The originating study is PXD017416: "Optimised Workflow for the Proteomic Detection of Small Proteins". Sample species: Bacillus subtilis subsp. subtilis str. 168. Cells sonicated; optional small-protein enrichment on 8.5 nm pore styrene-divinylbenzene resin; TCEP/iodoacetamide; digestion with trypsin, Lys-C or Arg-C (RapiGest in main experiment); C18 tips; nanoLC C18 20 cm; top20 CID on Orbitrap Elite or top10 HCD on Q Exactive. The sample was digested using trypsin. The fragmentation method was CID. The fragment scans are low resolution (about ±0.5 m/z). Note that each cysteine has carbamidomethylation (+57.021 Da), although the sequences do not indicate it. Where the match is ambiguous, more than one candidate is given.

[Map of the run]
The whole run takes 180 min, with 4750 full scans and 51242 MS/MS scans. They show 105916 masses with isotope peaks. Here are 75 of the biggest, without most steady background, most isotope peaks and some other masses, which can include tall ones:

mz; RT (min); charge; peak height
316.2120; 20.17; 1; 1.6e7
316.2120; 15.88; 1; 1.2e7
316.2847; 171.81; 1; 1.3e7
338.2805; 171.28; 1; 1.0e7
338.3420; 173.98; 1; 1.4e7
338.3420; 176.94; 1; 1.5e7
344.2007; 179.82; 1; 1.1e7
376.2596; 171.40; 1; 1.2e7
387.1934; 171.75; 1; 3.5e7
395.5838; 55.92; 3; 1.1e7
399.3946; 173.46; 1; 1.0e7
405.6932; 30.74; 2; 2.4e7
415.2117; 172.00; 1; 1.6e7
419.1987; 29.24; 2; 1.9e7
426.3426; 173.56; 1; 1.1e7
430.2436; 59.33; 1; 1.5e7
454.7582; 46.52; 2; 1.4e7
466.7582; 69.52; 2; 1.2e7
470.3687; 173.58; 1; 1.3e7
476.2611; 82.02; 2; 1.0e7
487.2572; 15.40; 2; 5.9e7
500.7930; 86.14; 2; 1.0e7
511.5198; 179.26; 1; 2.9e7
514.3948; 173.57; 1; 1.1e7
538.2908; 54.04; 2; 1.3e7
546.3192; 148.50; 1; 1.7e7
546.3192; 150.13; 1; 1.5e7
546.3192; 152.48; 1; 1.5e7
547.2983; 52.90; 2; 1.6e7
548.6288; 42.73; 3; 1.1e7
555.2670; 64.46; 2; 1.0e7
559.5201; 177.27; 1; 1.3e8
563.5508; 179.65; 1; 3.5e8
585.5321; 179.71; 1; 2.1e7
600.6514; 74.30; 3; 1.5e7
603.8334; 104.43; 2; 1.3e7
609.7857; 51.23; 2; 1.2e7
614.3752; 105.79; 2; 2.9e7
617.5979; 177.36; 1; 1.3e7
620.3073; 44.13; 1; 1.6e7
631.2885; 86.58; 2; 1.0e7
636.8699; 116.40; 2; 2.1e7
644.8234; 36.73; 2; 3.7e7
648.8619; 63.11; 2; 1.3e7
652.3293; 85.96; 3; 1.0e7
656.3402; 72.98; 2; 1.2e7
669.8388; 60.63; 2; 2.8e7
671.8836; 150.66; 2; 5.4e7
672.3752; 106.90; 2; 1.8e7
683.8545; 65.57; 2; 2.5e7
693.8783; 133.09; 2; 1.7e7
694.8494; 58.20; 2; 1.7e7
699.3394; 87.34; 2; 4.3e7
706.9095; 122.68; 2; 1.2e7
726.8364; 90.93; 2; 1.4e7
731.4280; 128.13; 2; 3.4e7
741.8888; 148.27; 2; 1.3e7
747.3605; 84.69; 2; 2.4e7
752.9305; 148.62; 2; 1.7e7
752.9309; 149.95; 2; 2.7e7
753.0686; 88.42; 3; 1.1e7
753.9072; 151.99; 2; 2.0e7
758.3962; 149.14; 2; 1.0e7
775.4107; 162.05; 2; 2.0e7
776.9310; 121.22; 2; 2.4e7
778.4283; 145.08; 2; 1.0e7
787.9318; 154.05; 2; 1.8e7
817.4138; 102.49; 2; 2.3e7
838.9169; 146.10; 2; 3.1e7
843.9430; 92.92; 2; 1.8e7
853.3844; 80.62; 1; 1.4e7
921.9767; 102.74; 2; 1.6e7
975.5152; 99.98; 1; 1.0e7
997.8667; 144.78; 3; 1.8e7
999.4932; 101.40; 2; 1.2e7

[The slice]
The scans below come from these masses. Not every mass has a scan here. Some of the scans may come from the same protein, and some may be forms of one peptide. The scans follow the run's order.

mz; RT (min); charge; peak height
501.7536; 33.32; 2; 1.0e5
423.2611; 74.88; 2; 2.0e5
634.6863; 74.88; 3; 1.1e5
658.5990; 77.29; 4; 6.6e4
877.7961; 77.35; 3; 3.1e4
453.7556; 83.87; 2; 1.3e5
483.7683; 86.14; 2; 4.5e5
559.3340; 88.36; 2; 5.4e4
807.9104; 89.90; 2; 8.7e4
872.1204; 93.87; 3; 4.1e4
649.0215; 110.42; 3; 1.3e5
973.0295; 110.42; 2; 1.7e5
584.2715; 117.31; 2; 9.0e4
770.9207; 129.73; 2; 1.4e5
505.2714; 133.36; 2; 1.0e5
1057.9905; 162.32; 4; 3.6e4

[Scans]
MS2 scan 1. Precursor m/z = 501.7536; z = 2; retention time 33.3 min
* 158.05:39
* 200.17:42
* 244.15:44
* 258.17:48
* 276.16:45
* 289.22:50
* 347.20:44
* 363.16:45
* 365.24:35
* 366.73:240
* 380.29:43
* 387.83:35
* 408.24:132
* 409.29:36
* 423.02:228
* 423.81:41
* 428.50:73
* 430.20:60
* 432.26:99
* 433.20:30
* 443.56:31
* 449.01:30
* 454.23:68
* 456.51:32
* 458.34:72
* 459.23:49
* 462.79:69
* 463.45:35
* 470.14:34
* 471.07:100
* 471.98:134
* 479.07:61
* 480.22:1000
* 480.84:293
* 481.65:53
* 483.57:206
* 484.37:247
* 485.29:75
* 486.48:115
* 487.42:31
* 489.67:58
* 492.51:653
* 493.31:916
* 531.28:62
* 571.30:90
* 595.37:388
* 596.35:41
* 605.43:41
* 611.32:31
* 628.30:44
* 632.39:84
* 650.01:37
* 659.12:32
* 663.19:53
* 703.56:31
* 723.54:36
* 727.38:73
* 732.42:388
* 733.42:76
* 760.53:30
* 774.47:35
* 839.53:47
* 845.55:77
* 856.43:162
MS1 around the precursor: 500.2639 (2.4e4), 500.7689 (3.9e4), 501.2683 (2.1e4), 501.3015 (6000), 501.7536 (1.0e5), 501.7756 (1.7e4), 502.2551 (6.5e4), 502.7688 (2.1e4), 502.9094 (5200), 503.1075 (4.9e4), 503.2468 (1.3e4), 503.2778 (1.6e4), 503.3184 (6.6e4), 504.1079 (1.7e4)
Peaks accounted for:
276.16,y2 +EK
432.26,y4 +GV
595.37,y5 +Y
732.42,y6 +H
366.73,y6(2+)
845.55,y7 +L
158.05,b1 +(carb)-N
408.24,b3 +LH
571.30,b4 +Y
628.30,b5 +G
727.38,b6 +V
856.43,b7 +E
258.17,y2-H2O
611.32,b5-NH3
380.29,a3
492.51,parent-H2O(2+)
409.29,b3 M+1
433.20,y4 M+1
596.35,y5 M+1
733.42,y6 M+1
Possible identities:
- (carb)-NLHYGVEK [probable]
Source protein: Ferredoxin--NADP reductase 1 (ycgT, O31475)

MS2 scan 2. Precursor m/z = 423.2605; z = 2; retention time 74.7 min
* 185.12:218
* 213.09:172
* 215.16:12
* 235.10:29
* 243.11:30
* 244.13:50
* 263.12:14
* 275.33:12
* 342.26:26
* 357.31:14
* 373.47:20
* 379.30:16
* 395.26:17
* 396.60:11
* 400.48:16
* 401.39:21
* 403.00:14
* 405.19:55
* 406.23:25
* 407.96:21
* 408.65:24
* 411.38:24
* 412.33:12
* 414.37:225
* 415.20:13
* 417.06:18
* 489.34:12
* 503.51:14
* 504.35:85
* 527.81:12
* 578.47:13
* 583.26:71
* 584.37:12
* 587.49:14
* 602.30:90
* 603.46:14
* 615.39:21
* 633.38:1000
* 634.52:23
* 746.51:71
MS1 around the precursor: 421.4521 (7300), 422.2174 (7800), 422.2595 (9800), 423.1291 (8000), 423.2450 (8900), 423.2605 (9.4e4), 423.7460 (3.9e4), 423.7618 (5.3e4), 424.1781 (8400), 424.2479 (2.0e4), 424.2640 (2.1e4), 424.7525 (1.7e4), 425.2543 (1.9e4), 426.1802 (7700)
Peaks accounted for:
244.13,y2 +PK
504.35,y4 +FL
633.38,y5 +E
746.51,y6 +I
213.09,b2 +VI
342.26,b3 +E
602.30,b5 +FL
615.39,y5-H2O
185.12,a2
414.37,parent-H2O(2+)
603.46,b5 M+1
634.52,y5 M+1
Possible identities:
- VIEFLPK [secure]
Source protein: Ferredoxin--NADP reductase 1 (ycgT, O31475)

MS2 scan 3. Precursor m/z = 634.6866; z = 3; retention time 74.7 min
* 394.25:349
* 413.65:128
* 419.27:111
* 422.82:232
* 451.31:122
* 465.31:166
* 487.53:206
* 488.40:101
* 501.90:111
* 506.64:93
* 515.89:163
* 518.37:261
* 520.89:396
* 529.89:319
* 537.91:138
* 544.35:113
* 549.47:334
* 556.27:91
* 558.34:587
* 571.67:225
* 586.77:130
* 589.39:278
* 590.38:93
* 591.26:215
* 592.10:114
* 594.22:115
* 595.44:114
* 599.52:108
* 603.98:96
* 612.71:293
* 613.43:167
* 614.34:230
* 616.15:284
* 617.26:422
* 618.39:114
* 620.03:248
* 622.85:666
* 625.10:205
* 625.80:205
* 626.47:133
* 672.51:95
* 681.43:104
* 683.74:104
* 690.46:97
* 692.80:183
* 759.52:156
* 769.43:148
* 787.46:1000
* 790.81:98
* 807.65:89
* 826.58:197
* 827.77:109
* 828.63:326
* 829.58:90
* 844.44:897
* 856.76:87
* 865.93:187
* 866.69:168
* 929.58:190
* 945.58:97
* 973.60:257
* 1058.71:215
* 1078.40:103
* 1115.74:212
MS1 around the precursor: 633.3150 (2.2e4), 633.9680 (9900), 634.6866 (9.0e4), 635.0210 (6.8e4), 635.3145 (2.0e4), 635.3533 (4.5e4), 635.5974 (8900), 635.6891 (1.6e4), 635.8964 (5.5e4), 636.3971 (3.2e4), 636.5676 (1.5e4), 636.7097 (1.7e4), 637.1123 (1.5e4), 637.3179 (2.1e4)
Peaks accounted for:
419.27,y4
518.37,y5 +V
589.39,y6 +A
690.46,y7 +T
787.46,y8 +P
394.25,y8(2+)
844.44,y9 +G
422.82,y9(2+)
973.60,y10 +E
487.53,y10(2+)
537.91,y11(2+) +T
681.43,b7
828.63,b8 +F
929.58,b9 +T
465.31,b9(2+)
1058.71,b10 +E
529.89,b10(2+)
1115.74,b11 +G
558.34,b11(2+)
520.89,b10-H2O(2+)
549.47,b5-H2O or b11-H2O(2+)
590.38,y6 M+1
829.58,b8 M+1
Possible identities:
- LRLIAGGFTEGPTAVNSAK [secure]
Source protein: Ferredoxin--NADP reductase 1 (ycgT, O31475)

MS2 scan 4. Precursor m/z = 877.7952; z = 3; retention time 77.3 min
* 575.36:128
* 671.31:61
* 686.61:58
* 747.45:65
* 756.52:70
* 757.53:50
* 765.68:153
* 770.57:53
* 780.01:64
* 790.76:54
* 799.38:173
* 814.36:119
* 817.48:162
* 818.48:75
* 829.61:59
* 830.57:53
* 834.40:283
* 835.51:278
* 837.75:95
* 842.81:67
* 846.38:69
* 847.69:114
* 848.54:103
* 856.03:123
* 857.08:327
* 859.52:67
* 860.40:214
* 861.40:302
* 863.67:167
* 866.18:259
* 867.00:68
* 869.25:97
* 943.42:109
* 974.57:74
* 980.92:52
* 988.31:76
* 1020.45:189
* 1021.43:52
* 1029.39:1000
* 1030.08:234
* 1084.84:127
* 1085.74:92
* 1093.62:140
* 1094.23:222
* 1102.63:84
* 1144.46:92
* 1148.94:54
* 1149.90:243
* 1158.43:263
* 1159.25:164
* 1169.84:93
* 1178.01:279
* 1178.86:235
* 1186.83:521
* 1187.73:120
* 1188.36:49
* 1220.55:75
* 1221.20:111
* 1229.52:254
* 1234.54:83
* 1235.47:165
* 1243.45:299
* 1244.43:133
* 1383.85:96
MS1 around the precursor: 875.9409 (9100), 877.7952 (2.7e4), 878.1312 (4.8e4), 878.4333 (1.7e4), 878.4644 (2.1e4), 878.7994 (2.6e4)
Peaks accounted for:
575.36,y5
747.45,y7 +GD
861.40,y8 +N
974.57,y9 +L
1102.63,y10 +Q
988.31,y17(2+)
770.57,b7
765.68,b13(2+)
943.42,b16(2+) +QLN
1029.39,b18(2+) +GD
1093.62,b19(2+) +E
1158.43,b20(2+) +E
1186.83,b21(2+) +G
756.52,b13-H2O(2+)
1243.45,b22(2+) or y22-H2O(2+)
Possible identities:
- QSSVRVLTPYRLEQLNGDEEGIK [secure]
Source protein: Ferredoxin--NADP reductase 1 (ycgT, O31475)

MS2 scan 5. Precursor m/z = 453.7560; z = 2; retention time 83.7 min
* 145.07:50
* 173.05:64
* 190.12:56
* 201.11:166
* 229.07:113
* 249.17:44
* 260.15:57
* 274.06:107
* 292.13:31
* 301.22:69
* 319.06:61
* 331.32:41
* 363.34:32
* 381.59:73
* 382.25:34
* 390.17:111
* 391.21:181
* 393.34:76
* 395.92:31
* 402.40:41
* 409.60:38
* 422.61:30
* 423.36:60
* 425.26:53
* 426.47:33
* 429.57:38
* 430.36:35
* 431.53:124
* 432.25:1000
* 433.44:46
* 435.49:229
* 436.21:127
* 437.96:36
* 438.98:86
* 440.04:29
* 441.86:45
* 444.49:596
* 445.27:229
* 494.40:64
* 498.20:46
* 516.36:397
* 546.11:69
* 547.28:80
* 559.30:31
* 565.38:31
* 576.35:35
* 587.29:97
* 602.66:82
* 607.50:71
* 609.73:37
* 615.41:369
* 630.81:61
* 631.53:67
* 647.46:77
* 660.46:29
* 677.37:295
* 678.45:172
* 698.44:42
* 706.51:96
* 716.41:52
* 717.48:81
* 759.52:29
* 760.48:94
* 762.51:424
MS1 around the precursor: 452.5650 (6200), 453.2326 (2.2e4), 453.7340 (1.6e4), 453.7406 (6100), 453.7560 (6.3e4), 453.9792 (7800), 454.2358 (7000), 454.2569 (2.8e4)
Peaks accounted for:
260.15,y2 +LK
331.32,y3 +A
402.40,y4 +A
516.36,y5 +N
615.41,y6 +V
762.51,y7 +F
145.07,b1 +(carb)-T
292.13,b2 +F
391.21,b3 +V
576.35,b5 +NA
647.46,b6 +A
760.48,b7 +L
274.06,b2-H2O
559.30,b5-NH3
363.34,a3
444.49,parent-H2O(2+)
Possible identities:
- (carb)-TFVNAALK [probable]
Source protein: S-adenosylmethionine decarboxylase proenzyme (speH, O34426)

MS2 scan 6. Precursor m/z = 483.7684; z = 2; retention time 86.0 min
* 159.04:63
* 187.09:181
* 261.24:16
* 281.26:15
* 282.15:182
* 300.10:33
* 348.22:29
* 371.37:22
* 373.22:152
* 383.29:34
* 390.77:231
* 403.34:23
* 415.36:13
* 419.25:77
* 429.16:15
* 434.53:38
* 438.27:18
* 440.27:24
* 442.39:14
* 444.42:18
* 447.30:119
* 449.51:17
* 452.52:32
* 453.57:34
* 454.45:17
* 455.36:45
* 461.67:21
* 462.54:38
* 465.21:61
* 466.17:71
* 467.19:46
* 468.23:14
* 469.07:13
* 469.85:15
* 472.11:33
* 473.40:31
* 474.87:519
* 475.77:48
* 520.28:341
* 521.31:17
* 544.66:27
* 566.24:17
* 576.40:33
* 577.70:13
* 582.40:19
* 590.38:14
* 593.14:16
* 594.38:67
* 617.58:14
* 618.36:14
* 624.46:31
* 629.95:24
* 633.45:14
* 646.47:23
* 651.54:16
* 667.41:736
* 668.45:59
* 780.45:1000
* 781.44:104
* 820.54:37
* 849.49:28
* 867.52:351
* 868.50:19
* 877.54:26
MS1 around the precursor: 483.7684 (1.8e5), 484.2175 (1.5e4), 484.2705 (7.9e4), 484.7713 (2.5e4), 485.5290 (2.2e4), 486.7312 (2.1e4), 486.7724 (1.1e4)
Peaks accounted for:
373.22,y3 +PEK
520.28,y4 +F
667.41,y5 +F
780.45,y6 +L
390.77,y6(2+)
867.52,y7 +S
187.09,b2 +VS
300.10,b3 +L
447.30,b4 +F
594.38,b5 +F
820.54,b7 +PE
849.49,y7-H2O
282.15,b3-H2O
576.40,b5-H2O
474.87,parent-H2O(2+)
521.31,y4 M+1
668.45,y5 M+1
781.44,y6 M+1
868.50,y7 M+1
Possible identities:
- VSLFFPEK [secure]
Source protein: Ferredoxin--NADP reductase 1 (ycgT, O31475)

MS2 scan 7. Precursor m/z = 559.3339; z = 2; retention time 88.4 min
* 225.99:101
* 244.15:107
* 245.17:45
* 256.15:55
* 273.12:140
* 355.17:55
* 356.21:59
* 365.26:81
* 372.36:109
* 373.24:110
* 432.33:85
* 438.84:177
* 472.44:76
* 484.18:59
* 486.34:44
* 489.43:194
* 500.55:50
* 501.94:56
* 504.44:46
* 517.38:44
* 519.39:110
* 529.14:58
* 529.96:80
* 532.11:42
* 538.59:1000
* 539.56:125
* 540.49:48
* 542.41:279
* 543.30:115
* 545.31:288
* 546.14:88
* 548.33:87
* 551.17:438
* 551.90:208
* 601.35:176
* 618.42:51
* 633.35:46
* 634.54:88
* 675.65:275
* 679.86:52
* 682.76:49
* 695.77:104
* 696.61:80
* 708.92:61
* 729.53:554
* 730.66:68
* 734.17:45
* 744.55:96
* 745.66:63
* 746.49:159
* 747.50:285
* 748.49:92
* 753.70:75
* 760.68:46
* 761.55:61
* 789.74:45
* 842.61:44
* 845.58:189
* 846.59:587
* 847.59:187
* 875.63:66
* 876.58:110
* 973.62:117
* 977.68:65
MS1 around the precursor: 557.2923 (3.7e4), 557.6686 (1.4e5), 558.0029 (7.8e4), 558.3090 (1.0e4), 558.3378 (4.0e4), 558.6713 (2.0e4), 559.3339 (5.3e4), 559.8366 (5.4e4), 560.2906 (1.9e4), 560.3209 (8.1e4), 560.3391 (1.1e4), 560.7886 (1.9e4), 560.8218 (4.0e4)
Against scan 2, the neutral mass is about 272.15 Da heavier. Recurring here: scan 2's y2, y4, y5 and y6.
Peaks accounted for:
244.15,y2 +PK
504.44,y4 +FL
633.35,y5 +E
746.49,y6 +I
845.58,y7 +V
973.62,y8 +K
273.12,b2 +(carb)-TK
761.55,b6
256.15,b2-NH3
355.17,b3-NH3
551.17,parent-NH3(2+)
Possible identities:
- (carb)-TKVIEFLPK [favoured]
- TK(carb)VIEFLPK [outside chance]
Source protein: Ferredoxin--NADP reductase 1 (ycgT, O31475)

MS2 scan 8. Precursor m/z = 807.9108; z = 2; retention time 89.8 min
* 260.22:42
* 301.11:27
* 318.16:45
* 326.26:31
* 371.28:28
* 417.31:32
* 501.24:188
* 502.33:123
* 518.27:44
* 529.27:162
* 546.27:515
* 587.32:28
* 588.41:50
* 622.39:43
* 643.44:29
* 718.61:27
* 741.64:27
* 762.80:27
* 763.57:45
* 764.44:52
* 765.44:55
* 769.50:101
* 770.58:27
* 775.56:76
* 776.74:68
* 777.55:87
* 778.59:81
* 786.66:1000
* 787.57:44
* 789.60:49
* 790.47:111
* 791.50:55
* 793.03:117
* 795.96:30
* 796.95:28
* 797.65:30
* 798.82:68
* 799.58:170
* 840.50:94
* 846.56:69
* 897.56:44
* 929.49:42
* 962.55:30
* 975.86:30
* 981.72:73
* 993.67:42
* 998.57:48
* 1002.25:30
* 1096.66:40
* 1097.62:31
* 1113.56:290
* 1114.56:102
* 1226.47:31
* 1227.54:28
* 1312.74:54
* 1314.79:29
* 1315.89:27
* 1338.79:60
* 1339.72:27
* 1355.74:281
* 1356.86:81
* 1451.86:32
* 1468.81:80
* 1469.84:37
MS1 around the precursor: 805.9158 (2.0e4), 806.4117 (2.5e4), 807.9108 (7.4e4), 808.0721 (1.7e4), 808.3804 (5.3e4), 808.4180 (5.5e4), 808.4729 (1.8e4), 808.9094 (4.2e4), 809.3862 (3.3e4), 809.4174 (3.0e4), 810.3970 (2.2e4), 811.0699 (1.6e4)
Peaks accounted for:
260.22,y2 +LK
718.61,y6
775.56,y7 +G
846.56,y8 +A
993.67,y9 +F
1314.79,y12 +YSA
301.11,b2 +(carb)-TR
622.39,b5 +YSA
769.50,b6 +F
840.50,b7 +A
897.56,b8 +G
998.57,b9 +T
1113.56,b10 +D
1355.74,b12 +LE
1468.81,b13 +L
371.28,y3-H2O
1096.66,b10-NH3
1338.79,b12-NH3
1451.86,b13-NH3
770.58,b6 M+1
1097.62,b10-NH3 M+1
1114.56,b10 M+1
1315.89,y12 M+1
1339.72,b12-NH3 M+1
1356.86,b12 M+1
1469.84,b13 M+1
Possible identities:
- (carb)-TRYSAFAGTDLELK [probable]
Source protein: Uncharacterized isochorismatase family protein PncA (pncA, O32091)

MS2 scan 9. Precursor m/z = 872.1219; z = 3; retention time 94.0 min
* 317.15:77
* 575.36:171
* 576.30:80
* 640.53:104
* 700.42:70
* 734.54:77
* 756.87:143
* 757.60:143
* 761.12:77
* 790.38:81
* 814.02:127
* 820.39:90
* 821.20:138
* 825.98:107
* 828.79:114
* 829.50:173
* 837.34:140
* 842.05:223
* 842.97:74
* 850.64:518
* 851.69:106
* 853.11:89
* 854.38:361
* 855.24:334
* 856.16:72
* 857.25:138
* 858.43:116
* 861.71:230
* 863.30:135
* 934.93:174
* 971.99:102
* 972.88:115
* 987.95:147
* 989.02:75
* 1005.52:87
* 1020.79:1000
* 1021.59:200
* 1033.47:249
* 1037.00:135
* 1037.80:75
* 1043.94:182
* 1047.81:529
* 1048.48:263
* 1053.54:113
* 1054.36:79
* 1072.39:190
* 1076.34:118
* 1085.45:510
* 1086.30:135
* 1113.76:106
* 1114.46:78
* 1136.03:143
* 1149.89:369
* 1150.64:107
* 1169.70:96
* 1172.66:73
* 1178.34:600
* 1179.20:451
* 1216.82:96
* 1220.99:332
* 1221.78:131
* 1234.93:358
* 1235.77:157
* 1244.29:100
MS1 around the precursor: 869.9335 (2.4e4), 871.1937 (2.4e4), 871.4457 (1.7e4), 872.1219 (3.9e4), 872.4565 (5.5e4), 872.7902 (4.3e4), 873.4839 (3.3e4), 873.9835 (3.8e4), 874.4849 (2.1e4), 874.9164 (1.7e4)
Compared with scan 4, the neutral mass is about 17.02 Da lighter. Recurring here: scan 4's y5 and y17(2+). Shifted by that mass, divided by the ion's charge: that scan's b13(2+) to 756.87, b16(2+) to 934.93, b18(2+) to 1020.79, b19(2+) to 1085.45, b20(2+) to 1149.89.
Peaks accounted for:
317.15,y3 +GIK
575.36,y5 +EE
987.95,y17(2+)
640.53,b6
854.38,b8 +LT
1114.46,b10 +PY
756.87,b13(2+) +RLE
821.20,b14(2+) +Q
934.93,b16(2+) +LN
1020.79,b18(2+) +GD
1085.45,b19(2+) +E
1149.89,b20(2+) +E
1178.34,b21(2+) +G
1234.93,b22(2+) +I
576.30,y5 M+1
Possible identities:
- (pyro)-QSSVRVLTPYRLEQLNGDEEGIK [secure]
Source protein: Ferredoxin--NADP reductase 1 (ycgT, O31475)

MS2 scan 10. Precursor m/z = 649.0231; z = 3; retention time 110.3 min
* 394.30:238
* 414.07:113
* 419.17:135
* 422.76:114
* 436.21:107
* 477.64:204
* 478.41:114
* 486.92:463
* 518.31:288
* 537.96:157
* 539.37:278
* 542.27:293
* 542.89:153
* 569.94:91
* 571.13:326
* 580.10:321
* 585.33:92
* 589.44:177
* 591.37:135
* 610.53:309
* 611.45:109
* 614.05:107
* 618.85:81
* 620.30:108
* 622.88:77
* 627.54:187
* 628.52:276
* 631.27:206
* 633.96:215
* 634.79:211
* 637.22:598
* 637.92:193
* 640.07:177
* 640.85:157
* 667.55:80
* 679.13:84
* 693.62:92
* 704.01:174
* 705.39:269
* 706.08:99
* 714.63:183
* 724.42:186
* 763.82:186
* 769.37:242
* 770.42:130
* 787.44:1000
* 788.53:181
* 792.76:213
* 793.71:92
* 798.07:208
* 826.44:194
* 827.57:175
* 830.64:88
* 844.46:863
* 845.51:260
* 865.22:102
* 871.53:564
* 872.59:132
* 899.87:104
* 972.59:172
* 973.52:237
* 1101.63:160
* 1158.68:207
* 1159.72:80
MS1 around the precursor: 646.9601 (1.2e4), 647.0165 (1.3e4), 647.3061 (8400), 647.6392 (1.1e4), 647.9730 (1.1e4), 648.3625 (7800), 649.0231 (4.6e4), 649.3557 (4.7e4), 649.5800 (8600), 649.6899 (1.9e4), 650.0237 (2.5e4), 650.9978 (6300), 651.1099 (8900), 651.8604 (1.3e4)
Relative to scan 3, this peptide measures about 43.01 Da heavier. The peaks in common include scan 3's y4, y5, y6, y8, y9, y9(2+), y10 and y11(2+). Moved by the same mass, divided by the ion's charge: scan 3's b7 to 724.42, b8 to 871.53, b9 to 972.59, b9(2+) to 486.92, b10 to 1101.63.
Peaks accounted for:
419.17,y4
518.31,y5 +V
589.44,y6 +A
787.44,y8 +PT
844.46,y9 +G
422.76,y9(2+)
973.52,y10 +E
537.96,y11(2+) +T
640.07,y13(2+) +GF
704.01,y15(2+) +AG
539.37,b4
610.53,b5 +A
724.42,b7 +GG
871.53,b8 +F
972.59,b9 +T
486.92,b9(2+)
1101.63,b10 +E
1158.68,b11 +G
580.10,b11(2+)
628.52,b12(2+) +P
679.13,b13(2+) +T
714.63,b14(2+) +A
788.53,y8 M+1
845.51,y9 M+1
872.59,b8 M+1
1159.72,b11 M+1
Possible identities:
- (carb)-LRLIAGGFTEGPTAVNSAK [favoured]
Source protein: Ferredoxin--NADP reductase 1 (ycgT, O31475), if the peptide is right

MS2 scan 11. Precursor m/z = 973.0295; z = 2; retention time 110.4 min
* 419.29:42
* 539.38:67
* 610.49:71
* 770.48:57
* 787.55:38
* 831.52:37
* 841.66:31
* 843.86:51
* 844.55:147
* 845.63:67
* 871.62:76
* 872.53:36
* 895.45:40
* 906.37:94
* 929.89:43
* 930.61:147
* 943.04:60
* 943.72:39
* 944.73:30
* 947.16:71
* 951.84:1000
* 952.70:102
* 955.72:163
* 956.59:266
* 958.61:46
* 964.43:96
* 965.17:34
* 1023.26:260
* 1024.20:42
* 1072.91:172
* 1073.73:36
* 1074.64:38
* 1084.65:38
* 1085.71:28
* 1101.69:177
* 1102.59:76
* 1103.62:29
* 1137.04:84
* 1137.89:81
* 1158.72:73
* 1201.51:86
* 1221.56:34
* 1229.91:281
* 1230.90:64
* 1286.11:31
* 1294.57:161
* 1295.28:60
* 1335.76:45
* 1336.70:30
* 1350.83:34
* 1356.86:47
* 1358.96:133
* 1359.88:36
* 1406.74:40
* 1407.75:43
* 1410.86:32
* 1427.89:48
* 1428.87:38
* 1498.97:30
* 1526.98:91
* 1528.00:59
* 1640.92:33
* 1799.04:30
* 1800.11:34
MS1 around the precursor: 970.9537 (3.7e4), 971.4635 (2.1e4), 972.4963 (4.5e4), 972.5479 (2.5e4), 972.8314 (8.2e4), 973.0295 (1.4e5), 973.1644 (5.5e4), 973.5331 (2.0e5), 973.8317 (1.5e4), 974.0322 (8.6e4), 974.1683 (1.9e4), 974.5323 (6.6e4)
Relative to scan 3, this peptide measures about 43.01 Da heavier. The peaks in common include scan 3's y4, y8 and y9. Shifted by that mass: scan 3's b8 to 871.62, b10 to 1101.69, b11 to 1158.72.
Peaks accounted for:
419.29,y4
787.55,y8
844.55,y9 +G
1074.64,y11 +TE
1221.56,y12 +F
1335.76,y14 +GG
1406.74,y15 +A
539.38,b4
610.49,b5 +A
871.62,b8 +GGF
1101.69,b10 +TE
1158.72,b11 +G
1356.86,b13 +PT
1427.89,b14 +A
1526.98,b15 +V
1640.92,b16 +N
1799.04,b18 +SA
770.48,y8-NH3
956.59,y10-NH3
1084.65,b10-NH3
1410.86,b14-NH3
1498.97,a15
964.43,parent-H2O(2+)
845.63,y9 M+1
872.53,b8 M+1
1085.71,b10-NH3 M+1
1102.59,b10 M+1
1336.70,y14 M+1
1407.75,y15 M+1
1428.87,b14 M+1
1528.00,b15 M+1
1800.11,b18 M+1
Possible identities:
- (carb)-LRLIAGGFTEGPTAVNSAK [favoured]
Source protein: Ferredoxin--NADP reductase 1 (ycgT, O31475), if the peptide is right

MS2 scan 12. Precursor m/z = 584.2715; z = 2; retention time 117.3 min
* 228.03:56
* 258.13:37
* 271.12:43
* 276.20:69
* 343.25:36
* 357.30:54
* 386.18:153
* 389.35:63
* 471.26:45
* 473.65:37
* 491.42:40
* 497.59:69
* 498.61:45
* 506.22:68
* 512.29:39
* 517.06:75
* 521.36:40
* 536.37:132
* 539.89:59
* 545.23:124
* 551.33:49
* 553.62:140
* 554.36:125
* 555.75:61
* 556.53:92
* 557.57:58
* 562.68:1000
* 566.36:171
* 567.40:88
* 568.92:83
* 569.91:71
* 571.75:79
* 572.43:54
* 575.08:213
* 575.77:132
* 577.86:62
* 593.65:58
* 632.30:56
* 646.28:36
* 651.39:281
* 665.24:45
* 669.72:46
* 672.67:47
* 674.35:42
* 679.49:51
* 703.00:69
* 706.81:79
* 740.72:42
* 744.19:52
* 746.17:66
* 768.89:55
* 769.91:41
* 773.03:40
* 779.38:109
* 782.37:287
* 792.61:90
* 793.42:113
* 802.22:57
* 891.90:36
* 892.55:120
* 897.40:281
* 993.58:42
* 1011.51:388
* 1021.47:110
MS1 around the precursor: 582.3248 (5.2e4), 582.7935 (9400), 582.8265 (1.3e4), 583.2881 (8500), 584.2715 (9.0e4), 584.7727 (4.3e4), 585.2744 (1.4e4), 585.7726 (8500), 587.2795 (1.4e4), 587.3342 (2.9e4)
Peaks accounted for:
276.20,y2 +EK
389.35,y3 +I
536.37,y4 +F
651.39,y5 +D
782.37,y6 +M
897.40,y7 +D
1011.51,y8 +N
506.22,y8(2+)
271.12,b2 +(carb)-LN
386.18,b3 +D
632.30,b5 +MD
779.38,b6 +F
892.55,b7 +I
1021.47,b8 +E
258.13,y2-H2O
575.08,parent-H2O(2+)
Possible identities:
- (carb)-LNDMDFIEK [probable]
Source protein: S-adenosylmethionine decarboxylase proenzyme (speH, O34426)

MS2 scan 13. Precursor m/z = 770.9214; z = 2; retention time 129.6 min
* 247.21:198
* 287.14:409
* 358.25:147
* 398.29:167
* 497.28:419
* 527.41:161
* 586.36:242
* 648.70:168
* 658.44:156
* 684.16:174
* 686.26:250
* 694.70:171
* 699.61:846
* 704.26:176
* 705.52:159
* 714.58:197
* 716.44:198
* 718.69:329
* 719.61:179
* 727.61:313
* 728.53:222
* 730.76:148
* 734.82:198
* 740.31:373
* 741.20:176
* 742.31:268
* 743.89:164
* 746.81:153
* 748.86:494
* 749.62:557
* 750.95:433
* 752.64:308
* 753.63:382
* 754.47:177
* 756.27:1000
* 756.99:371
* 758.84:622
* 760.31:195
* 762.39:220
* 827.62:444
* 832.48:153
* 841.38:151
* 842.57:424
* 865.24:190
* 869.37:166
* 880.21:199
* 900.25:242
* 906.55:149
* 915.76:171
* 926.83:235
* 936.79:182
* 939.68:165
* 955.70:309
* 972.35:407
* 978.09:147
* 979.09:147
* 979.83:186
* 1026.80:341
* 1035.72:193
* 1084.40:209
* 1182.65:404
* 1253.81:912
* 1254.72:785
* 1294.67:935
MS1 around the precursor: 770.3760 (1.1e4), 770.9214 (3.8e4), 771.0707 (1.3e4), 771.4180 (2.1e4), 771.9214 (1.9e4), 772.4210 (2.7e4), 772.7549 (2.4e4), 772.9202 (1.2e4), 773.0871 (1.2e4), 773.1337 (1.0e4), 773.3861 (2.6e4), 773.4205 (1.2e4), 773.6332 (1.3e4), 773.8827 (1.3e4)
Peaks accounted for: no ion series assigned
Possible identities: unassigned

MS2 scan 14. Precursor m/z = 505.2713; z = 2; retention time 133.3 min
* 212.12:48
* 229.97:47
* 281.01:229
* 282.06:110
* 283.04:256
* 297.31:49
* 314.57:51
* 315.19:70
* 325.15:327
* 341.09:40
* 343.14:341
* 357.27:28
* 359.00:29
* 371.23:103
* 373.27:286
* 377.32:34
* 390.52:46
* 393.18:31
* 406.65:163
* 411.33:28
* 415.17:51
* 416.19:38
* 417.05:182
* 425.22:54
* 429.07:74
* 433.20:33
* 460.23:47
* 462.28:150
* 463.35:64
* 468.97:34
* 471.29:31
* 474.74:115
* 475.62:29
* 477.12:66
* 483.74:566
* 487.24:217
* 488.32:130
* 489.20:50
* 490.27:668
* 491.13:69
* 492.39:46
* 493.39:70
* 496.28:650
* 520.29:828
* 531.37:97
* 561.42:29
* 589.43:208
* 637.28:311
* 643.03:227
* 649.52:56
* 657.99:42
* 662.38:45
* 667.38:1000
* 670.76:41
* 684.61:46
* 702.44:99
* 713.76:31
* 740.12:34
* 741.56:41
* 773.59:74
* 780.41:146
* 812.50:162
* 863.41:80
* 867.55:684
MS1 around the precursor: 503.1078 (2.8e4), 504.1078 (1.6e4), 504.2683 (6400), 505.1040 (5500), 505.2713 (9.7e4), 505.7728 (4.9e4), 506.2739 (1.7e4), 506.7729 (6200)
Relative to scan 6, the neutral mass is about 43.01 Da heavier. Shared peaks include scan 6's y3, y4, y5, y6 and y7. Shifted by that mass: that scan's b3 to 343.14, b4 to 490.27, b5 to 637.28, b7 to 863.41.
Peaks accounted for:
373.27,y3 +PEK
520.29,y4 +F
667.38,y5 +F
780.41,y6 +L
867.55,y7 +S
343.14,b3 +(carb)-VSL
490.27,b4 +F
637.28,b5 +F
863.41,b7 +PE
212.12,b2-H2O
325.15,b3-H2O
315.19,a3
462.28,a4
496.28,parent-H2O(2+)
491.13,b4 M+1
Possible identities:
- (carb)-VSLFFPEK [probable]
Source protein: Ferredoxin--NADP reductase 1 (ycgT, O31475)

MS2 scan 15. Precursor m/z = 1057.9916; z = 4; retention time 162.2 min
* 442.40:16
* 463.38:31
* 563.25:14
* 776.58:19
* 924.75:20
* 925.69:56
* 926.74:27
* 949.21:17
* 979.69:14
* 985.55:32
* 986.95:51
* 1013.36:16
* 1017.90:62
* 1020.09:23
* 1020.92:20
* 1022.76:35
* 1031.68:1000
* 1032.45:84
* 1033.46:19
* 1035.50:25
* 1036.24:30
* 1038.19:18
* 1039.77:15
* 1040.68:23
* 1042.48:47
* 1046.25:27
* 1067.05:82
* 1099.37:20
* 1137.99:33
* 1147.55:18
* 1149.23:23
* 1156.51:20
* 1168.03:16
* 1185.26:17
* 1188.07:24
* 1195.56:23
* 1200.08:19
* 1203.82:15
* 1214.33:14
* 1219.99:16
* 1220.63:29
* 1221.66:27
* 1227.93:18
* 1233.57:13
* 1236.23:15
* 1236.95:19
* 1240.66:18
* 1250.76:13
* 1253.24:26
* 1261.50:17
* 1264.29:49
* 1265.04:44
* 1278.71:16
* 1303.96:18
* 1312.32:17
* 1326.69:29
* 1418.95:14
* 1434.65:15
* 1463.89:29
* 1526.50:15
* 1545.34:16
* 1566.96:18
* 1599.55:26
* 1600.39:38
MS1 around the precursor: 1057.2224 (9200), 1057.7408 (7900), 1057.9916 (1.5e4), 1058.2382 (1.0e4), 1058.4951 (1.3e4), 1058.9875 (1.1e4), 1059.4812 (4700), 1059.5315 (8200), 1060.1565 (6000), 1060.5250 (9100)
Peaks accounted for:
463.38,y7(2+)
1067.05,y27(3+)
1031.68,b10
Possible identities:
- DDHPLASHSAITLKDLDHEPMIVCDGGYESPFIDMFR [uncertain]
Source protein: Uncharacterized HTH-type transcriptional regulator YvbU (yvbU, O32255), if the peptide is right

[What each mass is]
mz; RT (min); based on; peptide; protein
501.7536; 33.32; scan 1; (carb)-NLHYGVEK; ycgT
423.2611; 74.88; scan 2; VIEFLPK; ycgT
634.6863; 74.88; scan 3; LRLIAGGFTEGPTAVNSAK; ycgT
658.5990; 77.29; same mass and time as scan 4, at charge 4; QSSVRVLTPYRLEQLNGDEEGIK; ycgT
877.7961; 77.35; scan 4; QSSVRVLTPYRLEQLNGDEEGIK; ycgT
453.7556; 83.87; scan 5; (carb)-TFVNAALK; speH
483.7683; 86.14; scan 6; VSLFFPEK; ycgT
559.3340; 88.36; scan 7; (carb)-TKVIEFLPK (site uncertain); ycgT
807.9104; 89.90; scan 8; (carb)-TRYSAFAGTDLELK; pncA
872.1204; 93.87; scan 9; (pyro)-QSSVRVLTPYRLEQLNGDEEGIK; ycgT
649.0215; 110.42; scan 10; (carb)-LRLIAGGFTEGPTAVNSAK (uncertain); ycgT, if the peptide is right
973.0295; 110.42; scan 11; (carb)-LRLIAGGFTEGPTAVNSAK (uncertain); ycgT, if the peptide is right
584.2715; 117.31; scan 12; (carb)-LNDMDFIEK; speH
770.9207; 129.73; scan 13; unknown; -
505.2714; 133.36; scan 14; (carb)-VSLFFPEK; ycgT
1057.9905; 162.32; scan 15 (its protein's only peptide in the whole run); DDHPLASHSAITLKDLDHEPMIVCDGGYESPFIDMFR (uncertain); yvbU, if the peptide is right (rests on one peptide)

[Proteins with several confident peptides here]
- Scans 1, 2, 3, 4, 6, 7, 9 and 14: 6 peptides of Ferredoxin--NADP reductase 1 (ycgT, O31475). These scans cover residues 33-41, 46-53, 142-149, 202-224 and 295-313 of its 336 residues. Scans 10 and 11 may belong here too.
- Scans 5 and 12: 2 peptides of S-adenosylmethionine decarboxylase proenzyme (speH, O34426). These scans cover residues 20-36 of its 126 residues.